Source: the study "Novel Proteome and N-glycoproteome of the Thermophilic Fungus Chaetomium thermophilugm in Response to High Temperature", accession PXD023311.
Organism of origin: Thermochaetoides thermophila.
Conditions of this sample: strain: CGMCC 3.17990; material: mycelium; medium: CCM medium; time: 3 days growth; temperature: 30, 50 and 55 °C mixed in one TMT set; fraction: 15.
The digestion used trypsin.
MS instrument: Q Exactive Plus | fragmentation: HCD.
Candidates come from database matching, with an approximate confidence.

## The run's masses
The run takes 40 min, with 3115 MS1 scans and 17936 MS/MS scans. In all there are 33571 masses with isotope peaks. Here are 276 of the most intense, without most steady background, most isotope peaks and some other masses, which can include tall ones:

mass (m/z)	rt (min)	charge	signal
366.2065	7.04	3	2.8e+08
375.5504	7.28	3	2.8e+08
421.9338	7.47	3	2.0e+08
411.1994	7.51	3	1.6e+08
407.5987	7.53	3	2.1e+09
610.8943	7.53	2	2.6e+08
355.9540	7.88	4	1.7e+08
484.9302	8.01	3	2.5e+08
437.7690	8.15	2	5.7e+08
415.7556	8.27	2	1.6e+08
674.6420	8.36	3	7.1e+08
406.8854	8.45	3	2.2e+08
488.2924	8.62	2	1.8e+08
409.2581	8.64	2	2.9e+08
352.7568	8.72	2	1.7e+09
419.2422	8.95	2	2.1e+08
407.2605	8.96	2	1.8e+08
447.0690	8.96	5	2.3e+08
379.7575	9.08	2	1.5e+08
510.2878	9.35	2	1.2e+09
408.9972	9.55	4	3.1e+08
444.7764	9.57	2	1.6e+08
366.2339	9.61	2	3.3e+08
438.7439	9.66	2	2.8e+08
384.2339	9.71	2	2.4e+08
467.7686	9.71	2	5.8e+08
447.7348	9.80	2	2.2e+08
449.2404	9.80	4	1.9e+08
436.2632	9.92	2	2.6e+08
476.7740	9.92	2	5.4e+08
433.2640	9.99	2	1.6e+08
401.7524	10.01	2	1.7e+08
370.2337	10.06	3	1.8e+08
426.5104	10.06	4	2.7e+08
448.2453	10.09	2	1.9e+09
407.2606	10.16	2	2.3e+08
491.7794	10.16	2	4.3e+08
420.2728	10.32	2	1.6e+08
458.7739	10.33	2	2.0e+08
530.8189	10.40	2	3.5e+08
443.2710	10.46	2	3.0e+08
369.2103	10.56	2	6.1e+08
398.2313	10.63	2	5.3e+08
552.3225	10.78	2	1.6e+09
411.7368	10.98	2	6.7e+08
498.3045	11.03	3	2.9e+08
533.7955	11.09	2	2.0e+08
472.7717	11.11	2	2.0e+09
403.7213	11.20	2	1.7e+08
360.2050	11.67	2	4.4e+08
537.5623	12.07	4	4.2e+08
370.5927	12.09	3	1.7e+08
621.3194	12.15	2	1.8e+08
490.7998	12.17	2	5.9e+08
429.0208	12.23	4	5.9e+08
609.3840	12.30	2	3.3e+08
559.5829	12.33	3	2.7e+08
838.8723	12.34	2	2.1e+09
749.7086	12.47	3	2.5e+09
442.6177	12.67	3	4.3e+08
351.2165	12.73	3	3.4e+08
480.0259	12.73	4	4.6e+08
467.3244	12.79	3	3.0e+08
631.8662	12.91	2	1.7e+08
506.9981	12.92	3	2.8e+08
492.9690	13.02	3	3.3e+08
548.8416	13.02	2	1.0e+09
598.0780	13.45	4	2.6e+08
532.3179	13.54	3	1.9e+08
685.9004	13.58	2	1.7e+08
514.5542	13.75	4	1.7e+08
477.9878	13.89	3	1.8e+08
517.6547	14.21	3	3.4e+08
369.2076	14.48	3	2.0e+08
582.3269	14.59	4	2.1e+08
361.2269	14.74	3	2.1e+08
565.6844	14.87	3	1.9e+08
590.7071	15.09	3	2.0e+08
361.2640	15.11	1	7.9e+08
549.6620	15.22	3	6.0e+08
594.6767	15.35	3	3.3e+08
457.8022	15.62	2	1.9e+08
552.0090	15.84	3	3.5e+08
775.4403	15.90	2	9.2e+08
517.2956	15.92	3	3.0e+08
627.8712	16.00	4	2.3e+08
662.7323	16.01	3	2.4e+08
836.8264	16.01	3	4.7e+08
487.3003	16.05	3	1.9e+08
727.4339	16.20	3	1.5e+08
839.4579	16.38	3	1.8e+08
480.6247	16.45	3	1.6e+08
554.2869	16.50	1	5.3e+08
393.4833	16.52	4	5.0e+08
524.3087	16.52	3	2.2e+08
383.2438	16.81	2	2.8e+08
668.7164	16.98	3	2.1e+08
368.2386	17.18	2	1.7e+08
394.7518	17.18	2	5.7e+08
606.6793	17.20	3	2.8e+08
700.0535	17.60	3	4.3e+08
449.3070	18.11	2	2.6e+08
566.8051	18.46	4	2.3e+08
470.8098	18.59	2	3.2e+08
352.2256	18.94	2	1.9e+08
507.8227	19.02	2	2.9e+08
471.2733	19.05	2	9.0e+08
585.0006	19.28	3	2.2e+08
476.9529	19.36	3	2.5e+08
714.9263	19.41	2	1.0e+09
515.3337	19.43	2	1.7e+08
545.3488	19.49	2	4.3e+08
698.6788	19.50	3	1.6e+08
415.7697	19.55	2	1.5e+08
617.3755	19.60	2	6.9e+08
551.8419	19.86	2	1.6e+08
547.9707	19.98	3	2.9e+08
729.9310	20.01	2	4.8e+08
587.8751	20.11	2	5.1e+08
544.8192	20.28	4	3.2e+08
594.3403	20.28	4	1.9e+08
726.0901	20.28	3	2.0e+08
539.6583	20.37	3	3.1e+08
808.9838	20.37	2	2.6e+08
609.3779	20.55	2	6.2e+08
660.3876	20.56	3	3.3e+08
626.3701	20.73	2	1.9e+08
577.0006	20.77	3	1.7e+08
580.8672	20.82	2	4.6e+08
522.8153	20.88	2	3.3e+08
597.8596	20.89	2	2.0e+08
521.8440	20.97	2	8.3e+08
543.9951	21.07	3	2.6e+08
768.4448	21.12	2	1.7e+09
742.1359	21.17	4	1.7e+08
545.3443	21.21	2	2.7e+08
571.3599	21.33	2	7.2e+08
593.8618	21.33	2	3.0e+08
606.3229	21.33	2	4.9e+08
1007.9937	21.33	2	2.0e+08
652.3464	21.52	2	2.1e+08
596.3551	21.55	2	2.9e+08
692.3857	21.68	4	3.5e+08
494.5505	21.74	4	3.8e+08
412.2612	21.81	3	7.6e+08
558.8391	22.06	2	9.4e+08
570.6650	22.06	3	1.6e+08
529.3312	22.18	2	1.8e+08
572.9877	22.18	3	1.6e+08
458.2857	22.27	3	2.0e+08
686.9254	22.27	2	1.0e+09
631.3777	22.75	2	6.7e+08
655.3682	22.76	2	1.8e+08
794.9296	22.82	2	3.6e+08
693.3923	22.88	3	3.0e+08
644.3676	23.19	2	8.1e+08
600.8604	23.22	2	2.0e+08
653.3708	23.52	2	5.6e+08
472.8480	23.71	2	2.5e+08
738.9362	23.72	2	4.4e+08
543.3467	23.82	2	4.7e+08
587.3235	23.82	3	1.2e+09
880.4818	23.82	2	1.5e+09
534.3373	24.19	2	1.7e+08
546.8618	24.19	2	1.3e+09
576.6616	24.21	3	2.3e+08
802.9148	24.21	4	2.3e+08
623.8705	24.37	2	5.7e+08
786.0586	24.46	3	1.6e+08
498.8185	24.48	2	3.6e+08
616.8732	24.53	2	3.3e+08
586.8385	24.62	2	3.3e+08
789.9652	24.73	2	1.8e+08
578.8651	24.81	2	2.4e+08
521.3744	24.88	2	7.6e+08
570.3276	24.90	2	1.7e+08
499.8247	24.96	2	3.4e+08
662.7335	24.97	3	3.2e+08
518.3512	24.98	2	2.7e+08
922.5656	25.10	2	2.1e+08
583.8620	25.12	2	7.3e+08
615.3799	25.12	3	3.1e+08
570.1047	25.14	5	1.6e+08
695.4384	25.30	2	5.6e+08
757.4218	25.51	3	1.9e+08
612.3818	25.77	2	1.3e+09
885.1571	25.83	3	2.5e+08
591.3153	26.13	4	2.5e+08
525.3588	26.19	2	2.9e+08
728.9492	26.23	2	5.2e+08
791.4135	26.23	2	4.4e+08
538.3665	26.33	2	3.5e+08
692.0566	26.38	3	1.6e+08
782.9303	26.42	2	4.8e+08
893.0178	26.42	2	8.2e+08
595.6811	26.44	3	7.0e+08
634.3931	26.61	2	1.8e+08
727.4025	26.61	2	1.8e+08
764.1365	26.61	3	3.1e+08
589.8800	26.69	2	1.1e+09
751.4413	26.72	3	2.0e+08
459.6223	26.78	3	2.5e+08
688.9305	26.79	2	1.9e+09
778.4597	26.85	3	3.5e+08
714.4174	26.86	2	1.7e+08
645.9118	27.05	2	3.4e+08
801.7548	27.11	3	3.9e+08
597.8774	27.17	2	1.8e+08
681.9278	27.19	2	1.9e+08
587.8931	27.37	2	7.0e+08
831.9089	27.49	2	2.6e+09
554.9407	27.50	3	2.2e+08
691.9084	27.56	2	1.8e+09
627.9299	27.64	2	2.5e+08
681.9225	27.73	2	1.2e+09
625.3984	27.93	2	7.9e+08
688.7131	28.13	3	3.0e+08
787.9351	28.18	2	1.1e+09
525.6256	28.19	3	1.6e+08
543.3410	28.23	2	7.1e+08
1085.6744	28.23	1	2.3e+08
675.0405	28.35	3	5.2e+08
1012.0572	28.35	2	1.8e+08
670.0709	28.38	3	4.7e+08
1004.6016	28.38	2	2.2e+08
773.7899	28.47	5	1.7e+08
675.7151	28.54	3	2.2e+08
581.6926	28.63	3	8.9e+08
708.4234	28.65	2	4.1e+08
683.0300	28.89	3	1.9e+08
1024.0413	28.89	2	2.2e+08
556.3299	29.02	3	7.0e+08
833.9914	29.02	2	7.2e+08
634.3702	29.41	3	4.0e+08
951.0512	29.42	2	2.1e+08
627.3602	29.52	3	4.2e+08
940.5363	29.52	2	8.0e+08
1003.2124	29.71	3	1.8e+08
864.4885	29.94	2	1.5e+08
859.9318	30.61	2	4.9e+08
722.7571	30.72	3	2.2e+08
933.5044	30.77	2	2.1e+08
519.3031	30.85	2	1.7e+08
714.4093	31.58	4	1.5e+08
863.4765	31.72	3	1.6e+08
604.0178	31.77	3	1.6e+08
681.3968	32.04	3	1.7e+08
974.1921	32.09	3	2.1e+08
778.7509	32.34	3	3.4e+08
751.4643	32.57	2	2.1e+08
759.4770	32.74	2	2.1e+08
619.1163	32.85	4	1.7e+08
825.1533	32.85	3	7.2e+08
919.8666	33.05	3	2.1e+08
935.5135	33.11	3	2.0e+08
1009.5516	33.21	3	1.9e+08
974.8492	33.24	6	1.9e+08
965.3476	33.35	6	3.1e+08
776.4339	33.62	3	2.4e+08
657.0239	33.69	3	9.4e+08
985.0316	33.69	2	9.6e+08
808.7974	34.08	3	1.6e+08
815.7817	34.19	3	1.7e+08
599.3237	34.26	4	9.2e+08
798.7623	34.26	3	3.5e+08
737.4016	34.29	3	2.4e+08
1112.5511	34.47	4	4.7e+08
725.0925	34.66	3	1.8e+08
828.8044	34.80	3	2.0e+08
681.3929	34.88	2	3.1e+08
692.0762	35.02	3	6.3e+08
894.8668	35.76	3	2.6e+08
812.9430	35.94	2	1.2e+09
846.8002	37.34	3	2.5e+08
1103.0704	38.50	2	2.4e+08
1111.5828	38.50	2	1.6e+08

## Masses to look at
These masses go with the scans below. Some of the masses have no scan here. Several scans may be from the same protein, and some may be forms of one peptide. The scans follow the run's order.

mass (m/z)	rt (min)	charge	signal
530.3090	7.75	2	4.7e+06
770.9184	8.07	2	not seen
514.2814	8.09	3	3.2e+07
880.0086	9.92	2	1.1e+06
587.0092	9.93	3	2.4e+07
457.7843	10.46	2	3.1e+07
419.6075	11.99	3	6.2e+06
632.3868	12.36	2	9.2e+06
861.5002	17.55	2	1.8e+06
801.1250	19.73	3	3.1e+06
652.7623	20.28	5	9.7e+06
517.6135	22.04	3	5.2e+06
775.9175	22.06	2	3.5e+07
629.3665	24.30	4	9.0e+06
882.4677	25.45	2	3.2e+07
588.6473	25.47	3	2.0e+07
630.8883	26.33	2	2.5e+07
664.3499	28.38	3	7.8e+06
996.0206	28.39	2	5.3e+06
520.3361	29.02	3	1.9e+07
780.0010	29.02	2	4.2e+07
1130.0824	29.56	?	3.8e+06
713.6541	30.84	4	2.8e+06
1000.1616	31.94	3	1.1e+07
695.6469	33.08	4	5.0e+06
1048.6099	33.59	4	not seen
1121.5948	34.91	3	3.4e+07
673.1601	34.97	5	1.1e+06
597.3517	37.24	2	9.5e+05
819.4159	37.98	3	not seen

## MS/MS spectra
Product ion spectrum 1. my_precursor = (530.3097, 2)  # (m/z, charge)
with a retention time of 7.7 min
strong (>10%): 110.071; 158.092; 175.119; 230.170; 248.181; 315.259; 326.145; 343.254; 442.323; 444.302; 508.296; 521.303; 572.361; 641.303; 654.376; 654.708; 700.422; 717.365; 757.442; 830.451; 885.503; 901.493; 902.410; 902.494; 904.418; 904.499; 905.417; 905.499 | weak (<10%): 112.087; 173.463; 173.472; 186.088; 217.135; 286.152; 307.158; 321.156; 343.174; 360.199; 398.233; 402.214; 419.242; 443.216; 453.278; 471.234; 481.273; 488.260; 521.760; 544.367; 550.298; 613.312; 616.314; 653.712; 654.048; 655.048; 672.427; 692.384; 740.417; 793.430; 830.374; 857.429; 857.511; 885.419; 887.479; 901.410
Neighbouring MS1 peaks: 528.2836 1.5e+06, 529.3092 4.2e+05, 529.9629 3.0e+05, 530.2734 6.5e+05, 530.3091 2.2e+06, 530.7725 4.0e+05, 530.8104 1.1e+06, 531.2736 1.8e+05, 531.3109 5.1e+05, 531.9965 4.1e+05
Interpretation: (tmt)-ITQQGQR, probability 99%
Protein: 40S ribosomal protein S19-like protein (CTHT_0071200, G0SFK8, Chaetomium thermophilum)
Interpreted peaks: 230.170 is intact tag; 175.119 is y1; 717.365 is y6; 572.361 is b3; 343.254 is b1; 757.442 is b5; 700.422 is b4; 315.259 is a1; 885.503 is b6; 444.302 is b2; 521.303 is precursor-H2O^2+; 158.092 is y1-NH3; 616.314 is y5; 857.511 is a6; 112.087 is R-NH3 immonium; 672.427 is a4; 286.152 is y2-NH3; 740.417 is b5-NH3; 471.234 is y4-NH3; 544.367 is a3; 488.260 is y4; 343.174 is y3-NH3; 360.199 is y3

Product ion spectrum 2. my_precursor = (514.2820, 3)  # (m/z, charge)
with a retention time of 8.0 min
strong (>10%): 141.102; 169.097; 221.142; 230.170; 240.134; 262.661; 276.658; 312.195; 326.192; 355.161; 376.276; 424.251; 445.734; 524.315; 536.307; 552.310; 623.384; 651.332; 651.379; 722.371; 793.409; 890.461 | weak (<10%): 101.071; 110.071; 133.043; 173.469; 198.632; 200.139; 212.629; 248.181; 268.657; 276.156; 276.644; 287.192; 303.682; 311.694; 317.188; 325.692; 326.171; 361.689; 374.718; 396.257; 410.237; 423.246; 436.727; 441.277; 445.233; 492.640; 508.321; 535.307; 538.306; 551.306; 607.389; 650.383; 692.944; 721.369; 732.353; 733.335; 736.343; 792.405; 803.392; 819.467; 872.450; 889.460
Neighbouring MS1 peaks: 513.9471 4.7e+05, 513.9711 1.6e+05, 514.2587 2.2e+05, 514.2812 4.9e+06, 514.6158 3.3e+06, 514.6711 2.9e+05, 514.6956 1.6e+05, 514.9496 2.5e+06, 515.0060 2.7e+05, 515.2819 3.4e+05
Interpretation: (tmt)-GHQVPAADC(cam)K(tmt), probability 99%
Protein: Endonuclease (CTHT_0069470, G0SHB9, Chaetomium thermophilum)
Interpreted peaks: 552.310 is b3; 276.658 is b3^2+; 890.461 is y6; 722.371 is y4; 424.251 is b2; 651.379 is b4; 536.307 is y2; 445.734 is y6^2+; 793.409 is y5; 651.332 is y3; 623.384 is a4; 169.097 is int PA; 326.192 is b4^2+; 376.276 is y1; 141.102 is int PA-CO; 524.315 is a3; 355.161 is int PAAD; 240.134 is int PAA; 230.170 is intact tag; 396.257 is a2; 287.192 is b1; 212.629 is b2^2+; 410.237 is b6^2+; 268.657 is y2^2+; 374.718 is b5^2+; 872.450 is y6-H2O; 326.171 is y3^2+; 436.727 is y6-H2O^2+; 819.467 is b6; 110.071 is H immonium; 101.071 is Q immonium; 361.689 is y4^2+; 317.188 is b4-H2O^2+; 133.043 is C(cam) immonium

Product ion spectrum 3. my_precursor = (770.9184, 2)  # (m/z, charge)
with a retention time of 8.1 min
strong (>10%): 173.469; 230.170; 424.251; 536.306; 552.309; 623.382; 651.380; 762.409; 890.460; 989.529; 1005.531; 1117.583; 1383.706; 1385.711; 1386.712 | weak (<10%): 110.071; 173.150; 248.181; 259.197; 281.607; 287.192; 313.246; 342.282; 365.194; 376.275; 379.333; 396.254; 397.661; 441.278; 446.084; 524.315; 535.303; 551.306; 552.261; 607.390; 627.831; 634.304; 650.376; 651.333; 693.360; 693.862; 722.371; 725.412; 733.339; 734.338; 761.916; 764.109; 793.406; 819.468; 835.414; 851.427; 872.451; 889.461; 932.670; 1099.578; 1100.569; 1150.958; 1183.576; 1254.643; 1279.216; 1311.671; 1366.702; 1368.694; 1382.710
The same neutral mass as scan 2, in a different charge state and at about the same time. Shared peaks include scan 2's b4, b6, y1, y2, y3, y4, y5 and y6.
Interpretation: (tmt)-GHQVPAADC(cam)K(tmt), probability 99%
Protein: Endonuclease (CTHT_0069470, G0SHB9, Chaetomium thermophilum)
Interpreted peaks: 890.460 is y6; 651.380 is b4; 552.309 is b3; 536.306 is y2; 989.529 is y7; 230.170 is intact tag; 1005.531 is b8; 623.382 is a4; 424.251 is b2; 762.409 is precursor-NH3^2+; 1117.583 is y8; 524.315 is a3; 722.371 is y4; 396.254 is a2; 761.916 is precursor-H2O^2+; 287.192 is b1; 376.275 is y1; 793.406 is y5; 819.468 is b6; 1100.569 is y8-NH3; 651.333 is y3; 1254.643 is y9; 627.831 is y9^2+; 1099.578 is y8-H2O; 365.194 is int HQV; 872.451 is y6-H2O; 110.071 is H immonium; 259.197 is a1; 634.304 is y3-NH3

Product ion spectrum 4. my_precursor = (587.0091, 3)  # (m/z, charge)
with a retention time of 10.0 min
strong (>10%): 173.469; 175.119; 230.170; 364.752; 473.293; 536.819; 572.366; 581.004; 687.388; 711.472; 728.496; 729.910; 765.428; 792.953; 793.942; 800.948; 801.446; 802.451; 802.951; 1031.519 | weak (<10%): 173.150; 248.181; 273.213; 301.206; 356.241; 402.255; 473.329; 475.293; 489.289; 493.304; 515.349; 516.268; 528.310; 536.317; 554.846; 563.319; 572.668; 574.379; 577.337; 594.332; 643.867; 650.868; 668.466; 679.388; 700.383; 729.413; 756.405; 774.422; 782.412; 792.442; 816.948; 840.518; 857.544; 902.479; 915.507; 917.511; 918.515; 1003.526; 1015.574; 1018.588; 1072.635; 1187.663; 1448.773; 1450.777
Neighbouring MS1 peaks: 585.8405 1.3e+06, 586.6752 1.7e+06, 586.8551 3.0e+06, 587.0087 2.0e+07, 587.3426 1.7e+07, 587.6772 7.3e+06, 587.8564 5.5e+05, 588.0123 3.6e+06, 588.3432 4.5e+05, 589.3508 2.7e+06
Interpretation: (tmt)-ATAVDSQEPVK(tmt)R, probability 99%
Protein: TRAM, LAG1 and CLN8 domain-containing protein (CTHT_0003270, G0RZK4, Chaetomium thermophilum)
Interpreted peaks: 536.819 is y7^2+; 687.388 is b5; 364.752 is y4^2+; 1031.519 is b8; 230.170 is intact tag; 711.472 is y4-NH3; 729.910 is y11^2+; 572.366 is b4; 473.293 is b3; 581.004 is precursor-H2O^3+; 792.953 is b11^2+; 175.119 is y1; 728.496 is y4; 301.206 is b1; 902.479 is b7; 774.422 is b6; 756.405 is b6-H2O; 679.388 is y10^2+; 1187.663 is y8; 402.255 is b2; 857.544 is y5; 1003.526 is a8; 273.213 is a1; 356.241 is y4-NH3^2+; 515.349 is y2-NH3; 840.518 is y5-NH3; 528.310 is y7-NH3^2+; 1072.635 is y7; 643.867 is y9^2+; 594.332 is y8^2+; 493.304 is y6^2+

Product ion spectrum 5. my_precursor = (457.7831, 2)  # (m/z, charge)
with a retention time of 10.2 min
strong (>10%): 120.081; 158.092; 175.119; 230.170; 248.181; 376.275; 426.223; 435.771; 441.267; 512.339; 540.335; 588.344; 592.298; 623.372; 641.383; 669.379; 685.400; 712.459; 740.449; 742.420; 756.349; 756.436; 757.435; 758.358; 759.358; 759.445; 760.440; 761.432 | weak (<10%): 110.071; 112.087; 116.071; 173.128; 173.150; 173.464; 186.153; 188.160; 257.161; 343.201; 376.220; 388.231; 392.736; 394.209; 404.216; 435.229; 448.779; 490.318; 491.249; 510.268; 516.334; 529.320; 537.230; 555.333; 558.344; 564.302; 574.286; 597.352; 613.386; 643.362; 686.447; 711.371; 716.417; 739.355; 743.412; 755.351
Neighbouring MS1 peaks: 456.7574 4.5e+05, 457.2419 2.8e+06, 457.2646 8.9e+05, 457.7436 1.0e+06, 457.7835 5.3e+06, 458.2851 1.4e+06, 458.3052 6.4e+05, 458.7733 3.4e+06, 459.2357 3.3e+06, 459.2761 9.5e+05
Interpretation: (tmt)-PGGVTVR, probability 98%
Protein: 40S ribosomal protein S19-like protein (CTHT_0071200, G0SFK8, Chaetomium thermophilum)
Interpreted peaks: 230.170 is intact tag; 175.119 is y1; 641.383 is b5; 540.335 is b4; 158.092 is y1-NH3; 623.372 is b5-H2O; 441.267 is b3; 512.339 is a4; 588.344 is y6; 712.459 is a6; 740.449 is b6; 257.161 is y2-NH3; 112.087 is R-NH3 immonium; 613.386 is a5; 448.779 is precursor-H2O^2+

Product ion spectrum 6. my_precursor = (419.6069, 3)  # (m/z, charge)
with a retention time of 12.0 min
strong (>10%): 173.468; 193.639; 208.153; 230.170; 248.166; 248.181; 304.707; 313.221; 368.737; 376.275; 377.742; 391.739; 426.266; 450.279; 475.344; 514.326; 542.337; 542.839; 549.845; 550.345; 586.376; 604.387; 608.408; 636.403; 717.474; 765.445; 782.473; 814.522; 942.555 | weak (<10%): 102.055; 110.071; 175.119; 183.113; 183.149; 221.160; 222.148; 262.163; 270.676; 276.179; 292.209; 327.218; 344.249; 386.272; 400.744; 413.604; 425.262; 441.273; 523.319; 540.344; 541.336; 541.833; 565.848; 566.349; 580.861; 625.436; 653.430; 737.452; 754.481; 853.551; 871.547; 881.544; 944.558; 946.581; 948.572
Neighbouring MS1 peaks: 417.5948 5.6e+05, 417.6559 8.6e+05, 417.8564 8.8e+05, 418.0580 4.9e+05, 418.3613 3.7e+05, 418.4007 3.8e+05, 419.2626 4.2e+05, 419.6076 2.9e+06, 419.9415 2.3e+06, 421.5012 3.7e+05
Interpretation: (tmt)-RGPIEVK(tmt), probability 99%
Protein: NmrA-like domain-containing protein (CTHT_0062230, G0SE31, Chaetomium thermophilum)
Interpreted peaks: 426.266 is b2-NH3; 376.275 is y1; 475.344 is y2; 604.387 is y3; 230.170 is intact tag; 391.739 is b5^2+; 636.403 is b4-NH3; 765.445 is b5-NH3; 782.473 is b5; 586.376 is y3-H2O; 717.474 is y4; 193.639 is b1^2+; 814.522 is y5; 222.148 is b2^2+; 441.273 is b6^2+; 871.547 is y6; 262.163 is b3-NH3^2+; 270.676 is b3^2+; 881.544 is b6; 327.218 is b4^2+; 625.436 is a4; 413.604 is precursor-H2O^3+; 102.055 is E immonium; 754.481 is a5; 523.319 is b3-NH3; 653.430 is b4; 540.344 is b3; 386.272 is b1

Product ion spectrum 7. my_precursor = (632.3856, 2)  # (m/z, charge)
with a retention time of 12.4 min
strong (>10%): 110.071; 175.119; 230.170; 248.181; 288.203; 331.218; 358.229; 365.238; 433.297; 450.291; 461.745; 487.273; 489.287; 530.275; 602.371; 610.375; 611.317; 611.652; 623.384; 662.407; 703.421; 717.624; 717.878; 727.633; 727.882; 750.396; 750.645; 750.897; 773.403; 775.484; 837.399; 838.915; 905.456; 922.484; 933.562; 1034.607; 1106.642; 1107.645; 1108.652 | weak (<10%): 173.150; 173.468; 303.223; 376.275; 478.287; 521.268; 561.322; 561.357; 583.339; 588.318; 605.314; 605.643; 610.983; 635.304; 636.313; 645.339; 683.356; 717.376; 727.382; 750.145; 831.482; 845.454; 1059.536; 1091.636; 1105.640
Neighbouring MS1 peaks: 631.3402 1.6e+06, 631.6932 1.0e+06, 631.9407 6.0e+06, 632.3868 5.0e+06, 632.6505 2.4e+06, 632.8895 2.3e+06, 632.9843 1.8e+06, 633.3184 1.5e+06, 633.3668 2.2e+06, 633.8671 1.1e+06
Interpretation: (tmt)-TGTLTQGK(tmt), probability 90%
Protein: P-type Na(+) transporter (CTHT_0049790, G0SBC9, Chaetomium thermophilum)
Interpreted peaks: 230.170 is intact tag; 662.407 is y4; 933.562 is y7; 623.384 is precursor-H2O^2+; 331.218 is b1; 433.297 is y2; 489.287 is b3; 602.371 is b4; 775.484 is y5; 703.421 is b5; 376.275 is y1; 303.223 is a1; 831.482 is b6; 561.357 is y3

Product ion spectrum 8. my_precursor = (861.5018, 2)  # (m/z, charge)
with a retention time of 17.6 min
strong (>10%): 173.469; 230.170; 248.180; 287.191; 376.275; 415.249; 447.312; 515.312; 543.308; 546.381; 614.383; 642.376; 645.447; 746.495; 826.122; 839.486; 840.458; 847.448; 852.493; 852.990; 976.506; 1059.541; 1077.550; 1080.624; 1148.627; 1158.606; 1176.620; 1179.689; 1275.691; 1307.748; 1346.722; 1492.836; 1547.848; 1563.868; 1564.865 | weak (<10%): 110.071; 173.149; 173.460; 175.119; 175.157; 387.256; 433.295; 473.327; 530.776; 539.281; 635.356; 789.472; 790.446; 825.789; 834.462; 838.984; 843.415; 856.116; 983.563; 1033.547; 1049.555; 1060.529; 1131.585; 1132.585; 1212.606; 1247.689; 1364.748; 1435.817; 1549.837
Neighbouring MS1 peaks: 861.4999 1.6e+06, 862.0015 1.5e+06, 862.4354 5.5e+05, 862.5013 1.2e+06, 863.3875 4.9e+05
Interpretation: none found

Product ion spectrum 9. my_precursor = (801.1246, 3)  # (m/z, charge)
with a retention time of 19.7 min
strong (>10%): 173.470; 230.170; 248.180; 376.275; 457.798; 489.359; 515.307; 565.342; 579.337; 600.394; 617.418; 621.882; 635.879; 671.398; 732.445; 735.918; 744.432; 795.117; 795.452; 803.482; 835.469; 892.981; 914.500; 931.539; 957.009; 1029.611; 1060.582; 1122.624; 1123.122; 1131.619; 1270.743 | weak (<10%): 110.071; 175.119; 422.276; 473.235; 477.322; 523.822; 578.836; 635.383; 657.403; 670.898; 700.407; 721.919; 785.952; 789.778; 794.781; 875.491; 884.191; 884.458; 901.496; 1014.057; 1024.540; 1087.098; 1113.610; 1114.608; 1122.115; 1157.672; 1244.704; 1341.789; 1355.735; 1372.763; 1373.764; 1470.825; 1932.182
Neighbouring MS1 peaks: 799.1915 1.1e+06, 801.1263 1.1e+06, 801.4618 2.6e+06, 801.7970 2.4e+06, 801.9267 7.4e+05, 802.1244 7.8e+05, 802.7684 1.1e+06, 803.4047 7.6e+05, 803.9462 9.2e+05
Interpretation: (tmt)-K(tmt)QQADQLAEQADQLK(tmt), probability 99%
Protein: Histidine--tRNA ligase, mitochondrial (CTHT_0057790, G0SCM8, Chaetomium thermophilum)
Interpreted peaks: 515.307 is b5^2+; 579.337 is b6^2+; 671.398 is b8^2+; 635.879 is b7^2+; 735.918 is b9^2+; 795.452 is precursor-NH3^3+; 803.482 is y5; 376.275 is y1; 732.445 is y4; 617.418 is y3; 931.539 is y6; 1131.619 is y8; 1060.582 is y7; 892.981 is b12^2+; 230.170 is intact tag; 489.359 is y2; 795.117 is precursor-H2O^3+; 835.469 is b11^2+; 1029.611 is b5; 957.009 is b13^2+; 1270.743 is b7; 600.394 is y3-NH3; 457.798 is b4^2+; 1157.672 is b6; 1114.608 is y8-H2O iso1; 1373.764 is y10 iso1; 1341.789 is b8; 1113.610 is y8-H2O; 1244.704 is y9; 1372.763 is y10; 422.276 is b3^2+; 1355.735 is y10-NH3; 1470.825 is b9

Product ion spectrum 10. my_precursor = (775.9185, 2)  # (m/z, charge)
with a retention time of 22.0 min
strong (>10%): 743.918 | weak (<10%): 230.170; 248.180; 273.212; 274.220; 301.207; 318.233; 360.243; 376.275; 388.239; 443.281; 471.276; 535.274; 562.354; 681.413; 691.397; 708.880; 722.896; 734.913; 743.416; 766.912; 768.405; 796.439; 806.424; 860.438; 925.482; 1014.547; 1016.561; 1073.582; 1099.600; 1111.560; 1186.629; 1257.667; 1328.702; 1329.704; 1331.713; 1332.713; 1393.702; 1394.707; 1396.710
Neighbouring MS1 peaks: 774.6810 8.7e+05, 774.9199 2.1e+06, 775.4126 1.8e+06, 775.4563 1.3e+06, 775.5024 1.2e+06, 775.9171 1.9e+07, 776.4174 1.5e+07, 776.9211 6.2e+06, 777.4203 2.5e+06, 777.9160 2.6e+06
Interpretation: (tmt)-ASM(ox)PLDEWK(tmt), probability 99%
Protein: Elongation factor 1-gamma-like protein (CTHT_0067860, G0SGX0, Chaetomium thermophilum)
Interpreted peaks: 743.918 is precursor-CH4SO^2+; 691.397 is y3; 1016.561 is y6; 230.170 is intact tag; 796.439 is b6-CH4SO; 562.354 is y2; 376.275 is y1; 388.239 is b2; 301.207 is b1; 471.276 is b3-CH4SO; 1186.629 is y8-CH4SO; 860.438 is b6; 535.274 is b3; 925.482 is b7-CH4SO; 360.243 is a2; 806.424 is y4; 273.212 is a1; 1099.600 is y7-CH4SO; 766.912 is precursor-H2O^2+; 1111.560 is b8-CH4SO; 681.413 is b5-CH4SO

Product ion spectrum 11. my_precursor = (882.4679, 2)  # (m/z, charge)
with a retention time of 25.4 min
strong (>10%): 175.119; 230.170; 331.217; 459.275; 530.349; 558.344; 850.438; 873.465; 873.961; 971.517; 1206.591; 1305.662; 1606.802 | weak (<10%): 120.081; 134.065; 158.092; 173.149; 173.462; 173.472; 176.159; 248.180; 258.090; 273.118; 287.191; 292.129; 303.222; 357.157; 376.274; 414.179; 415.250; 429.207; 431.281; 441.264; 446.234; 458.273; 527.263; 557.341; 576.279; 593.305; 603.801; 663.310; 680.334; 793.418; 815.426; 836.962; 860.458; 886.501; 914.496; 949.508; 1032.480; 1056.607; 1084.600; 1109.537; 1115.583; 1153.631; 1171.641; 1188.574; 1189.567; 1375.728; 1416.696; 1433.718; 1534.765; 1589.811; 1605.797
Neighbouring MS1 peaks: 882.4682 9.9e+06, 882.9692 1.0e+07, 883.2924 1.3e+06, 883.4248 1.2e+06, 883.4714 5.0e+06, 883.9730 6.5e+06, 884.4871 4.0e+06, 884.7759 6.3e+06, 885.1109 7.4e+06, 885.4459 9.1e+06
Interpretation: (tmt)-TQVPC(cam)VGISFGVDR, probability 99%
Protein: Histidine--tRNA ligase, mitochondrial (CTHT_0057790, G0SCM8, Chaetomium thermophilum)
Interpreted peaks: 1206.591 is y11; 459.275 is b2; 558.344 is b3; 530.349 is a3; 175.119 is y1; 230.170 is intact tag; 873.961 is precursor-NH3^2+; 331.217 is b1; 873.465 is precursor-H2O^2+; 1305.662 is y12; 971.517 is b7; 850.438 is y8; 1433.718 is y13; 815.426 is b5; 914.496 is b6; 1084.600 is b8; 431.281 is a2; 680.334 is y6; 303.222 is a1; 949.508 is y9; 441.264 is b2-H2O; 1109.537 is y10; 1589.811 is b13; 1189.567 is y11-NH3; 273.118 is y2-NH3; 886.501 is a6; 1171.641 is b9; 1416.696 is y13-NH3; 446.234 is y4; 593.305 is y5; 414.179 is int PC(cam)VG; 1188.574 is y11-H2O; 158.092 is y1-NH3; 793.418 is y7; 663.310 is y6-NH3; 258.090 is int PC(cam); 292.129 is int SFG; 527.263 is int PC(cam)VGI; 603.801 is y11^2+; 357.157 is int VPC(cam); 1056.607 is a8; 429.207 is y4-NH3; 1375.728 is b11; 1153.631 is b9-H2O; 120.081 is F immonium; 576.279 is y5-NH3

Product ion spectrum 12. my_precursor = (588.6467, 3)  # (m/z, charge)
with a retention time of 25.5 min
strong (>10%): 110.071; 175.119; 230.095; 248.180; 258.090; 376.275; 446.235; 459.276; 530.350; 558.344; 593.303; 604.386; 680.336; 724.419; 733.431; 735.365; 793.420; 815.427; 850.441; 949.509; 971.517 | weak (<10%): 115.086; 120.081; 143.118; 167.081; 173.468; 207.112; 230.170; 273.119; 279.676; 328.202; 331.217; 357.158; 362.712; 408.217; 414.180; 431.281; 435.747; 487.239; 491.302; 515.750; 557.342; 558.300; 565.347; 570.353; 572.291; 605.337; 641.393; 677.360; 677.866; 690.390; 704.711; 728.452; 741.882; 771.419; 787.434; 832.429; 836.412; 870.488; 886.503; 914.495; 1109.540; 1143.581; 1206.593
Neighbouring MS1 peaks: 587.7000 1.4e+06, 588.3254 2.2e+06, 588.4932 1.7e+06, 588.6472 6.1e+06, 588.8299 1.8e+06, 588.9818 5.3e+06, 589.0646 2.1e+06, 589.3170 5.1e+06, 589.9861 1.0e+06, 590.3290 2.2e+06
The same neutral mass as scan 11, in a different charge state and at about the same time. Shared peaks include that scan's y4, y5, y6, y7, y8, y9, y10 and y11.
Interpretation: (tmt)-TQVPC(cam)VGISFGVDR, probability 99%
Protein: Histidine--tRNA ligase, mitochondrial (CTHT_0057790, G0SCM8, Chaetomium thermophilum)
Interpreted peaks: 558.344 is b3; 850.441 is y8; 680.336 is y6; 459.276 is b2; 815.427 is b5; 949.509 is y9; 971.517 is b7; 593.303 is y5; 530.350 is a3; 175.119 is y1; 446.235 is y4; 258.090 is int PC(cam); 793.420 is y7; 230.095 is int PC(cam)-CO; 230.170 is intact tag; 1109.540 is y10; 787.434 is a5; 1206.593 is y11; 120.081 is F immonium; 914.495 is b6; 414.180 is int PC(cam)VG; 331.217 is b1; 273.119 is y2-NH3; 886.503 is a6; 357.158 is int VPC(cam); 431.281 is a2; 832.429 is y8-H2O

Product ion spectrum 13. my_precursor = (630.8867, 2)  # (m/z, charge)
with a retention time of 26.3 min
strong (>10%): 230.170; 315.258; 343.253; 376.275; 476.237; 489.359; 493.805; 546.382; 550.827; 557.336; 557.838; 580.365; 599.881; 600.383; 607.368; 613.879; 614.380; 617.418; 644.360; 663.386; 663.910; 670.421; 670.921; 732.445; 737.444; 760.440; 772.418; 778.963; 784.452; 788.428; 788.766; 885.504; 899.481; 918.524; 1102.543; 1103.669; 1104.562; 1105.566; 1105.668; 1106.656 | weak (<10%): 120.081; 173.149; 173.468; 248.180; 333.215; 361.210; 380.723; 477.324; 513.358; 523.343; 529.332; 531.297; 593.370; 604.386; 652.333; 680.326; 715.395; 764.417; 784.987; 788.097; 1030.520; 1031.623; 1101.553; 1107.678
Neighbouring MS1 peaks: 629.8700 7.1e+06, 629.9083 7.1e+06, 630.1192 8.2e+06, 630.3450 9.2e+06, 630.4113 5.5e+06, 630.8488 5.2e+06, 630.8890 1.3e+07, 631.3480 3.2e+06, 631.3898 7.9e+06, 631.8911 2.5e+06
Interpretation: (tmt)-LWDAGIK(tmt), probability 99%
Protein: Histidine--tRNA ligase, mitochondrial (CTHT_0057790, G0SCM8, Chaetomium thermophilum)
Interpreted peaks: 230.170 is intact tag; 376.275 is y1; 617.418 is y4; 644.360 is b3; 918.524 is y6; 343.253 is b1; 732.445 is y5; 489.359 is y2; 315.258 is a1; 546.382 is y3; 772.418 is b5; 885.504 is b6; 715.395 is b4; 529.332 is b2
Looks chimeric with: (tmt)-MDGFGFK(tmt), 2+, precursor 630.35. Ions: 476.237 is b2; 523.343 is y2; 580.365 is y3; 680.326 is b4; 784.452 is y5; 899.481 is y6

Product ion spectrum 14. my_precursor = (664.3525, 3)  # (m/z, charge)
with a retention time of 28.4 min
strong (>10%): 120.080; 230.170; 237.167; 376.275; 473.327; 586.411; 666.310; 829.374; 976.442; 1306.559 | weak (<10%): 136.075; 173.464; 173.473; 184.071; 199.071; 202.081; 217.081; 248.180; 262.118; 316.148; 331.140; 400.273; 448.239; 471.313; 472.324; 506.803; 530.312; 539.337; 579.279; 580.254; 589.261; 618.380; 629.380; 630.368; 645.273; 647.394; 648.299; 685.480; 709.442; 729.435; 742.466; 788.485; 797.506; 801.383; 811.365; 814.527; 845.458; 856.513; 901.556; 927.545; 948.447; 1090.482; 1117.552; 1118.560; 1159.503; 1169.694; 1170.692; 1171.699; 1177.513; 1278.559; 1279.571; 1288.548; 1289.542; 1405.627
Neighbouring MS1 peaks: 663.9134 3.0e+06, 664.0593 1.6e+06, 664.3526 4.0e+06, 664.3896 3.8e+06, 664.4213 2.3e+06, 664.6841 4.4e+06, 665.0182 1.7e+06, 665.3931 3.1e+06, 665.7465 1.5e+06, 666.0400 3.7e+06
Interpretation: (tmt)-W(diox)MSYFNSEVLPK(tmt), probability 90%
Protein: Elongation factor 1-gamma-like protein (CTHT_0067860, G0SGX0, Chaetomium thermophilum)
Interpreted peaks: 473.327 is y2; 829.374 is b4; 376.275 is y1; 976.442 is b5; 586.411 is y3; 120.080 is F immonium; 230.170 is intact tag; 666.310 is b3; 1306.559 is b8; 237.167 is y2^2+; 685.480 is y4; 1090.482 is b6; 448.239 is b1; 136.075 is Y immonium; 811.365 is b4-H2O; 579.279 is b2; 648.299 is b3-H2O; 262.118 is int FN; 1159.503 is b7-H2O; 1177.513 is b7; 217.081 is int SE; 801.383 is a4; 199.071 is int SE-H2O; 1289.542 is b8-NH3; 184.071 is int NS-H2O; 1405.627 is b9; 202.081 is int NS; 901.556 is y6; 948.447 is a5; 814.527 is y5; 1288.548 is b8-H2O; 316.148 is int SEV; 1279.571 is a8 iso1; 1278.559 is a8

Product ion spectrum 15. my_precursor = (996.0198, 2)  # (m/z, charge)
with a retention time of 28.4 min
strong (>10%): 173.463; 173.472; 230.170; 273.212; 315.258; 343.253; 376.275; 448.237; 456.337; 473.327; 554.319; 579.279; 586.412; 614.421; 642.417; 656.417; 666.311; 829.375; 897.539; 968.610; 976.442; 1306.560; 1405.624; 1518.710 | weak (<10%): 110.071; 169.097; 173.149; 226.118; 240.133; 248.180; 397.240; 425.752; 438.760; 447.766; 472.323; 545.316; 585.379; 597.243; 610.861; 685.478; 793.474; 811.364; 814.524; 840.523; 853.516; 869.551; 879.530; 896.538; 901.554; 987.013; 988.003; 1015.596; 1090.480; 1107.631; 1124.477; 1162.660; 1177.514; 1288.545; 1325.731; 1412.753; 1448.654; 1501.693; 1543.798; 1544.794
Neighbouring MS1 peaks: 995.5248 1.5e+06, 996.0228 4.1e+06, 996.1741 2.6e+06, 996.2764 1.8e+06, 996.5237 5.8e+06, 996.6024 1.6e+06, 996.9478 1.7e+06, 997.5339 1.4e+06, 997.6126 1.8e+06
The same neutral mass as scan 14, at another charge and at about the same time. Shared peaks include scan 14's b8, b9, y1, y2, y3, y4, y5 and y6.
Interpretation: (tmt)-W(diox)MSYFNSEVLPK(tmt), probability 90%
Protein: Elongation factor 1-gamma-like protein (CTHT_0067860, G0SGX0, Chaetomium thermophilum)
Interpreted peaks: 473.327 is y2; 230.170 is intact tag; 448.237 is b1; 1306.560 is b8; 1405.624 is b9; 586.412 is y3; 829.375 is b4; 376.275 is y1; 666.311 is b3; 579.279 is b2; 1518.710 is b10; 976.442 is b5; 987.013 is precursor-H2O^2+; 1090.480 is b6; 1015.596 is y7; 685.478 is y4; 1162.660 is y8; 901.554 is y6; 1325.731 is y9; 1177.514 is b7; 811.364 is b4-H2O; 1412.753 is y10; 1544.794 is y11 iso1; 1288.545 is b8-H2O; 814.524 is y5; 1501.693 is b10-NH3; 1543.798 is y11

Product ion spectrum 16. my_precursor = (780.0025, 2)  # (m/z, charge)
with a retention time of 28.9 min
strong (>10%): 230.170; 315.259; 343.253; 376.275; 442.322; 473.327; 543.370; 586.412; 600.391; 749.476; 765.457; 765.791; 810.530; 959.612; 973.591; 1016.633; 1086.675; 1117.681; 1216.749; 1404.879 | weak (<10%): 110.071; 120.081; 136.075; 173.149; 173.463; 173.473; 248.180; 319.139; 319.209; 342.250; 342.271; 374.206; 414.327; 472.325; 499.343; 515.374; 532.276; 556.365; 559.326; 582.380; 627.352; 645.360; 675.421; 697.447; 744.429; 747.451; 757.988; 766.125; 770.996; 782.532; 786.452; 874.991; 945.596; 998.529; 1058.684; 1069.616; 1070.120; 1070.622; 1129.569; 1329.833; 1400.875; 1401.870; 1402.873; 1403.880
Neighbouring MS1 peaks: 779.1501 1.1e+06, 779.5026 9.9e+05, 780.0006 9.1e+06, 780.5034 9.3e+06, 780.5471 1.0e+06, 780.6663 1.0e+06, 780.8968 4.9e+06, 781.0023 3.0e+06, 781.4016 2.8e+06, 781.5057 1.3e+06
Interpretation: (tmt)-IVTGPLYLPK(tmt), probability 99%
Protein: Endonuclease (CTHT_0069470, G0SHB9, Chaetomium thermophilum)
Interpreted peaks: 473.327 is y2; 230.170 is intact tag; 343.253 is b1; 973.591 is b7; 1086.675 is b8; 442.322 is b2; 543.370 is b3; 600.391 is b4; 810.530 is b6; 586.412 is y3; 315.259 is a1; 1117.681 is y8; 1016.633 is y7; 1216.749 is y9; 959.612 is y6; 749.476 is y4; 376.275 is y1; 945.596 is a7; 782.532 is a6; 136.075 is Y immonium; 770.996 is precursor-H2O^2+; 414.327 is a2; 1058.684 is a8; 582.380 is b4-H2O; 374.206 is int PLY; 515.374 is a3; 697.447 is b5

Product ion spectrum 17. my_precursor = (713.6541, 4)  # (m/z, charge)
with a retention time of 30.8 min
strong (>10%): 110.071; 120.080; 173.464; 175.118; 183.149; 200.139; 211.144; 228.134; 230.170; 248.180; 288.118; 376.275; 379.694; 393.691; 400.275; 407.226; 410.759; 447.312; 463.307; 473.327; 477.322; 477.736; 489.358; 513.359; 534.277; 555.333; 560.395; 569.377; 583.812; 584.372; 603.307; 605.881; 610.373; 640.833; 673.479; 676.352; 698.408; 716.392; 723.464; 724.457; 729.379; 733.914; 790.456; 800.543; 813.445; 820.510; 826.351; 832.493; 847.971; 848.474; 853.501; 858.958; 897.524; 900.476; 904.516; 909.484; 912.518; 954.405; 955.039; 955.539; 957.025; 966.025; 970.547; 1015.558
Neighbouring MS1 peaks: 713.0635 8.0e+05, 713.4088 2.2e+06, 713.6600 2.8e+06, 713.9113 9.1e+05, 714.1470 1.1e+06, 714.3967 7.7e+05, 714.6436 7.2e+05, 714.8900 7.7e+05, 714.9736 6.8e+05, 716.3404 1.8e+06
Interpretation: (tmt)-AVIPNEK(tmt)PLQDFEVPLEAVER, probability 99%
Protein: Endonuclease (CTHT_0069470, G0SHB9, Chaetomium thermophilum)
Interpreted peaks: 813.445 is y7; 605.881 is b7^2+; 970.547 is b13^2+; 230.170 is intact tag; 832.493 is b11^2+; 120.080 is F immonium; 513.359 is b3; 853.501 is b6; 716.392 is y6; 603.307 is y5; 724.457 is b5; 175.118 is y1; 407.226 is y7^2+; 400.275 is b2; 912.518 is y8

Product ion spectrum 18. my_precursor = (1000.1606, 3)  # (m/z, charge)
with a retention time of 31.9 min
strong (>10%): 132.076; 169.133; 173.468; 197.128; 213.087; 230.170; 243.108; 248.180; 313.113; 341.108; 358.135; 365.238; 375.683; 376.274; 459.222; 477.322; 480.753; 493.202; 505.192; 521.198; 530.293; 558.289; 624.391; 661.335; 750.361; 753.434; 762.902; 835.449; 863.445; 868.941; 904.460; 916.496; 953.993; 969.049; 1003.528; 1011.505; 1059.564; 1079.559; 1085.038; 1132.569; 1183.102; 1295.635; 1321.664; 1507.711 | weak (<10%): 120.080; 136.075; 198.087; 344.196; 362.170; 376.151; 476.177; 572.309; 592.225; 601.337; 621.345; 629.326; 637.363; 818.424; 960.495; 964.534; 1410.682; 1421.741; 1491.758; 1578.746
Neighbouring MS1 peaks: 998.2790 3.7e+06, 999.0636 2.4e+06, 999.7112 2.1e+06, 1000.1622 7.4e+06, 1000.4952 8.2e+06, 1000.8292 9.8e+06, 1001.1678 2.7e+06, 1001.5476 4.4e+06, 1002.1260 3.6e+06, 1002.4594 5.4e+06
Interpretation: (tmt)-GQD(cam)YLPVFDVAPDYESYEFTK(tmt), probability 70%
Protein: Elongation factor 1-gamma-like protein (CTHT_0067860, G0SGX0, Chaetomium thermophilum), if the peptide is right
Interpreted peaks: 863.445 is b5; 459.222 is int PVFD; 1003.528 is y6; 750.361 is b4; 1507.711 is y10; 624.391 is y3; 753.434 is y4; 376.274 is y1; 477.322 is y2; 230.170 is intact tag; 916.496 is y5; 835.449 is a5; 1059.564 is b7; 1132.569 is y7; 1321.664 is b9; 558.289 is int PVFDV; 505.192 is int PDYE; 1295.635 is y8; 376.151 is int PDY; 629.326 is int PVFDVA; 362.170 is int VFD; 1491.758 is b11; 136.075 is Y immonium; 344.196 is int PVF; 120.080 is F immonium; 1578.746 is y11; 960.495 is b6; 592.225 is int PDYES

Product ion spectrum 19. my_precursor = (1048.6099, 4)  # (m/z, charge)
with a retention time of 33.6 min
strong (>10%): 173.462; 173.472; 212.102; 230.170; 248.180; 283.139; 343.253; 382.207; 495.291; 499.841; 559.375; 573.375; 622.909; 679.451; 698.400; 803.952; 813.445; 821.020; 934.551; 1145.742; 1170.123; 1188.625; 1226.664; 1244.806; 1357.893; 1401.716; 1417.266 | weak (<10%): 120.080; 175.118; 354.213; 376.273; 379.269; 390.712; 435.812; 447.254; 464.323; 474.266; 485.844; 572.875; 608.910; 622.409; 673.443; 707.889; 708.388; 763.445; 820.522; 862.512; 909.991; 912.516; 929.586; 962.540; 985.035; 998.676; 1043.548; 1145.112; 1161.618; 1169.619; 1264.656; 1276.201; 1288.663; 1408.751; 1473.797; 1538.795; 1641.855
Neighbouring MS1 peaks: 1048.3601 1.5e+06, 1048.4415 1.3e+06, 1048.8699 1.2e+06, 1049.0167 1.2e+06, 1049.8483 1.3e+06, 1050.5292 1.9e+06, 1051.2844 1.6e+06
Interpretation: (tmt)-K(tmt)VALGAFVLPNAVIPNEK(tmt)PLQDFEVPLEAVER selected as M+1, probability 99%
Protein: Endonuclease (CTHT_0069470, G0SHB9, Chaetomium thermophilum)
Interpreted peaks: 622.909 is b8^2+; 573.375 is b7^2+; 1170.123 is y18^2+; 679.451 is b9^2+; 1417.266 is y23^2+; 499.841 is b6^2+; 382.207 is int PNAV; 1357.893 is b9; 283.139 is int PNA; 1226.664 is y19^2+; 230.170 is intact tag; 1244.806 is b8; 813.445 is y7; 1145.742 is b7; 1188.625 is y10; 212.102 is int PN; 698.400 is int PNEK(tmt); 821.020 is b12^2+ iso1; 495.291 is int PNAVI; 1408.751 is y23-NH3^2+; 998.676 is b6; 820.522 is b12^2+; 175.118 is y1; 1641.855 is y14; 1276.201 is y20^2+; 120.080 is F immonium; 1161.618 is y18-NH3^2+; 474.266 is y4; 1473.797 is y24^2+; 912.516 is y8; 464.323 is b5^2+; 435.812 is b4^2+; 379.269 is b3^2+

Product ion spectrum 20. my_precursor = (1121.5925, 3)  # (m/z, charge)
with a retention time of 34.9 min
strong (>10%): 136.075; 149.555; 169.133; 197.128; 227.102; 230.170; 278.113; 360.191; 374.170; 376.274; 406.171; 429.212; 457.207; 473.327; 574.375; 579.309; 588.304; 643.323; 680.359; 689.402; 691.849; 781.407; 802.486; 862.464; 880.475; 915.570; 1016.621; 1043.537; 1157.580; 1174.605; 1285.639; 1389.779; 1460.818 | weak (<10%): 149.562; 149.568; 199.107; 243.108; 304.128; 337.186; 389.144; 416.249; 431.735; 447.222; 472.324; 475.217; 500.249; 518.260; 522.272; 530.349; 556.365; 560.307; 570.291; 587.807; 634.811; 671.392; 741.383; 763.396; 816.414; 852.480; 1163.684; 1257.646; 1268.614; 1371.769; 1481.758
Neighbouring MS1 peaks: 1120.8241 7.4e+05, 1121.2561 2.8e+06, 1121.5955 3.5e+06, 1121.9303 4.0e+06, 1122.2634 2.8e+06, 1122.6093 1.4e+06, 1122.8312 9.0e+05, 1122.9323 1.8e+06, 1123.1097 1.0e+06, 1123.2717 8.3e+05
Interpretation: (tmt)-WYTTVYNQPVYSAVAPEFTLLDTPK(tmt) selected as M+1, probability 99%
Protein: Elongation factor 1-gamma-like protein (CTHT_0067860, G0SGX0, Chaetomium thermophilum)
Interpreted peaks: 473.327 is y2; 1285.639 is b8; 880.475 is b5; 574.375 is y3; 1389.779 is y10; 1043.537 is b6; 689.402 is y4; 802.486 is y5; 1157.580 is b7; 781.407 is b4; 169.133 is int PV-CO; 197.128 is int PV; 136.075 is Y immonium; 376.274 is y1; 227.102 is int PE; 915.570 is y6; 1460.818 is y11; 1016.621 is y7; 360.191 is int PVY; 374.170 is int PEF; 862.464 is b5-H2O; 230.170 is intact tag; 680.359 is b3; 579.309 is b2; 588.304 is int PEFTL; 406.171 is int YNQ; 278.113 is int YN; 1163.684 is y8; 1257.646 is a8; 763.396 is b4-H2O; 243.108 is int NQ; 447.222 is int PVYS; 475.217 is int PEFT; 1371.769 is y10-H2O; 1268.614 is b8-NH3; 1481.758 is b10; 671.392 is y4-H2O; 518.260 is int PVYSA; 416.249 is b1; 852.480 is a5; 199.107 is int TP; 556.365 is y3-H2O

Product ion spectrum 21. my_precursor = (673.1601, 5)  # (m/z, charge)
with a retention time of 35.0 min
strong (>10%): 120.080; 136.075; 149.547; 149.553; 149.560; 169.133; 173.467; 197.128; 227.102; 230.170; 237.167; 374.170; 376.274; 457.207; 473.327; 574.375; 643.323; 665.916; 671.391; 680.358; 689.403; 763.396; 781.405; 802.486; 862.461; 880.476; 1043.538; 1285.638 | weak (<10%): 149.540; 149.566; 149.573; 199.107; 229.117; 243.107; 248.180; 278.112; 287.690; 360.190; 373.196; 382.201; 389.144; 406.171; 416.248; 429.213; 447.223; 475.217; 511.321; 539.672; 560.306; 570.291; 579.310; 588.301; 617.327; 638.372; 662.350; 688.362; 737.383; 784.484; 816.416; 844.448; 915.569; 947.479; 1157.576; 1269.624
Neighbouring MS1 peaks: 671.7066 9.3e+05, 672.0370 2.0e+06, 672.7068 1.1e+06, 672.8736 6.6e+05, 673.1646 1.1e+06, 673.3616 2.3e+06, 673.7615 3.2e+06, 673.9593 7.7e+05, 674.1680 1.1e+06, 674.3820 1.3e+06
Interpretation: (tmt)-WYTTVYNQPVYSAVAPEFTLLDTPK(tmt), probability 99%
Protein: Elongation factor 1-gamma-like protein (CTHT_0067860, G0SGX0, Chaetomium thermophilum)
Interpreted peaks: 473.327 is y2; 880.476 is b5; 376.274 is y1; 136.075 is Y immonium; 781.405 is b4; 689.403 is y4; 237.167 is y2^2+; 763.396 is b4-H2O; 574.375 is y3; 1285.638 is b8; 227.102 is int PE; 1043.538 is b6; 230.170 is intact tag; 671.391 is y4-H2O; 120.080 is F immonium; 802.486 is y5; 862.461 is b5-H2O; 374.170 is int PEF; 680.358 is b3; 169.133 is int PV-CO; 197.128 is int PV; 579.310 is b2; 1157.576 is b7; 278.112 is int YN; 475.217 is int PEFT; 588.301 is int PEFTL; 406.171 is int YNQ; 199.107 is int TP; 662.350 is b3-H2O; 360.190 is int PVY; 617.327 is int PVYSAV; 243.107 is int NQ; 447.223 is int PVYS; 915.569 is y6; 416.248 is b1; 287.690 is y3^2+; 229.117 is int LD

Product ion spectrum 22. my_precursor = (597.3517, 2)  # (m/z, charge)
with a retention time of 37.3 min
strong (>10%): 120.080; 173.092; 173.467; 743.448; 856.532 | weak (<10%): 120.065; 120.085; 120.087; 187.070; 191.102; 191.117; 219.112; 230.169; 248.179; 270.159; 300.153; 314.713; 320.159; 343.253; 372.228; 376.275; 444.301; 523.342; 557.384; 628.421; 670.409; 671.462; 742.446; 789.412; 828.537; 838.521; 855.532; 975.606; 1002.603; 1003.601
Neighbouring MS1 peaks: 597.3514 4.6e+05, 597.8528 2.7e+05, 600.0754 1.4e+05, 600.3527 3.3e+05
Interpretation: (tmt)-LTLADLFAT, probability 99%
Protein: Elongation factor 1-gamma-like protein (CTHT_0067860, G0SGX0, Chaetomium thermophilum)
Interpreted peaks: 743.448 is b5; 856.532 is b6; 120.080 is F immonium; 173.092 is y2-H2O; 557.384 is b3; 1003.601 is b7; 628.421 is b4; 191.102 is y2; 444.301 is b2; 120.065 is y1; 828.537 is a6; 320.159 is y3-H2O; 343.253 is b1; 230.169 is intact tag; 975.606 is a7; 219.112 is int FA; 191.117 is int FA-CO; 187.070 is int AD; 838.521 is b6-H2O; 300.153 is int LAD

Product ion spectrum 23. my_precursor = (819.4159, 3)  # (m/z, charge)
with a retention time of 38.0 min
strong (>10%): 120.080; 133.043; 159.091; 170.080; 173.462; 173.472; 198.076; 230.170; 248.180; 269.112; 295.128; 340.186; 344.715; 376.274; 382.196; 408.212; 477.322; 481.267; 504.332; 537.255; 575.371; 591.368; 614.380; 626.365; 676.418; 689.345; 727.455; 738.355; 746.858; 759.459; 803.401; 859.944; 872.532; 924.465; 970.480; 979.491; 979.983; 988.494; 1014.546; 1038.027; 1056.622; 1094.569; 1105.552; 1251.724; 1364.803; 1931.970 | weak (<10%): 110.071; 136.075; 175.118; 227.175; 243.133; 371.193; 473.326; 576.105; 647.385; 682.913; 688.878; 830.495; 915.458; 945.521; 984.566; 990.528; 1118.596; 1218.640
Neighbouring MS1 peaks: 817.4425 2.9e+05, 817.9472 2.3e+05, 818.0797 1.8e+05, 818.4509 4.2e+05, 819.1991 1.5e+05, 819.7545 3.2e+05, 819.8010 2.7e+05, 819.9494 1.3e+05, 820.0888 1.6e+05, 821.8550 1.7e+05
Interpretation: not identified
Several fragments fit a peptide of similar m/z: (tmt)-TFLPAADC(cam)LLEM(ox)MILHLPSPVTAQK(tmt), 4+, precursor 818.45. Ions: 376.274 is y1; 504.332 is y2; 575.371 is y3; 591.368 is b3; 676.418 is y4; 759.459 is b5; 830.495 is b6; 945.521 is b7; 1056.622 is y8; 1105.552 is b8; 1218.640 is b9

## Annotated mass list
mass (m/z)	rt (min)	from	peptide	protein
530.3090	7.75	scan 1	(tmt)-ITQQGQR	40S ribosomal protein S19-like protein (G0SFK8)
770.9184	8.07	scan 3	(tmt)-GHQVPAADC(cam)K(tmt)	Endonuclease (G0SHB9)
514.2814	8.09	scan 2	(tmt)-GHQVPAADC(cam)K(tmt)	Endonuclease (G0SHB9)
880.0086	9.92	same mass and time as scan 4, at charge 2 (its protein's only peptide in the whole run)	(tmt)-ATAVDSQEPVK(tmt)R	TRAM, LAG1 and CLN8 domain-containing protein (G0RZK4) (rests on one peptide)
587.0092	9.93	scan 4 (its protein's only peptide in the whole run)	(tmt)-ATAVDSQEPVK(tmt)R	TRAM, LAG1 and CLN8 domain-containing protein (G0RZK4) (rests on one peptide)
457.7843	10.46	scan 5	(tmt)-PGGVTVR	40S ribosomal protein S19-like protein (G0SFK8)
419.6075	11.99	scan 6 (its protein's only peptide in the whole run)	(tmt)-RGPIEVK(tmt)	NmrA-like domain-containing protein (G0SE31) (rests on one peptide)
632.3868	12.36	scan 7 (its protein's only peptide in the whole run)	(tmt)-TGTLTQGK(tmt)	P-type Na(+) transporter (G0SBC9) (rests on one peptide)
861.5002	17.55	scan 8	unlabelled	-
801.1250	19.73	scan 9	(tmt)-K(tmt)QQADQLAEQADQLK(tmt)	Histidine--tRNA ligase, mitochondrial (G0SCM8)
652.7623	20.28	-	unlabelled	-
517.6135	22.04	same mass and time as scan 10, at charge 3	(tmt)-ASM(ox)PLDEWK(tmt)	Elongation factor 1-gamma-like protein (G0SGX0)
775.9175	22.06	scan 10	(tmt)-ASM(ox)PLDEWK(tmt)	Elongation factor 1-gamma-like protein (G0SGX0)
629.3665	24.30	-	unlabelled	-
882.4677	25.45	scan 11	(tmt)-TQVPC(cam)VGISFGVDR	Histidine--tRNA ligase, mitochondrial (G0SCM8)
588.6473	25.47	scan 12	(tmt)-TQVPC(cam)VGISFGVDR	Histidine--tRNA ligase, mitochondrial (G0SCM8)
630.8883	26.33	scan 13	(tmt)-LWDAGIK(tmt)	Histidine--tRNA ligase, mitochondrial (G0SCM8)
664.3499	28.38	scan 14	(tmt)-W(diox)MSYFNSEVLPK(tmt)	Elongation factor 1-gamma-like protein (G0SGX0)
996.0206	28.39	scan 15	(tmt)-W(diox)MSYFNSEVLPK(tmt)	Elongation factor 1-gamma-like protein (G0SGX0)
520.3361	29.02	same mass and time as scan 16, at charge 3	(tmt)-IVTGPLYLPK(tmt)	Endonuclease (G0SHB9)
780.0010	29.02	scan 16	(tmt)-IVTGPLYLPK(tmt)	Endonuclease (G0SHB9)
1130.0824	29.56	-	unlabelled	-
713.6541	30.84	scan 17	(tmt)-AVIPNEK(tmt)PLQDFEVPLEAVER	Endonuclease (G0SHB9)
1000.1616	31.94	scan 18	(tmt)-GQD(cam)YLPVFDVAPDYESYEFTK(tmt) (uncertain)	Elongation factor 1-gamma-like protein (G0SGX0), if the peptide is right
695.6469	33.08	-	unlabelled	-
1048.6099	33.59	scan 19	(tmt)-K(tmt)VALGAFVLPNAVIPNEK(tmt)PLQDFEVPLEAVER selected as M+1	Endonuclease (G0SHB9)
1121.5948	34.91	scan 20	(tmt)-WYTTVYNQPVYSAVAPEFTLLDTPK(tmt) selected as M+1	Elongation factor 1-gamma-like protein (G0SGX0)
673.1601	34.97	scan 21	(tmt)-WYTTVYNQPVYSAVAPEFTLLDTPK(tmt)	Elongation factor 1-gamma-like protein (G0SGX0)
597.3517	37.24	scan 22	(tmt)-LTLADLFAT	Elongation factor 1-gamma-like protein (G0SGX0)
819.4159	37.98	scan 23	unlabelled	-

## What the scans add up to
- Scans 1 and 5: 2 peptides of 40S ribosomal protein S19-like protein (CTHT_0071200, G0SFK8, Chaetomium thermophilum). These scans cover residues 2-8 and 125-131 of its 153 residues.
- Scans 2, 3, 16, 17 and 19: 4 peptides of Endonuclease (CTHT_0069470, G0SHB9, Chaetomium thermophilum). These scans cover residues 171-180, 227-236 and 277-308 of its 350 residues.
- Scans 9, 11, 12 and 13: 3 peptides of Histidine--tRNA ligase, mitochondrial (CTHT_0057790, G0SCM8, Chaetomium thermophilum). These scans cover residues 352-365, 410-416 and 490-504 of its 520 residues.
- Scans 10, 14, 15, 20, 21 and 22: 4 peptides of Elongation factor 1-gamma-like protein (CTHT_0067860, G0SGX0, Chaetomium thermophilum). These scans cover residues 96-107, 155-163, 188-212 and 263-271 of its 413 residues. Scan 18 may belong here too.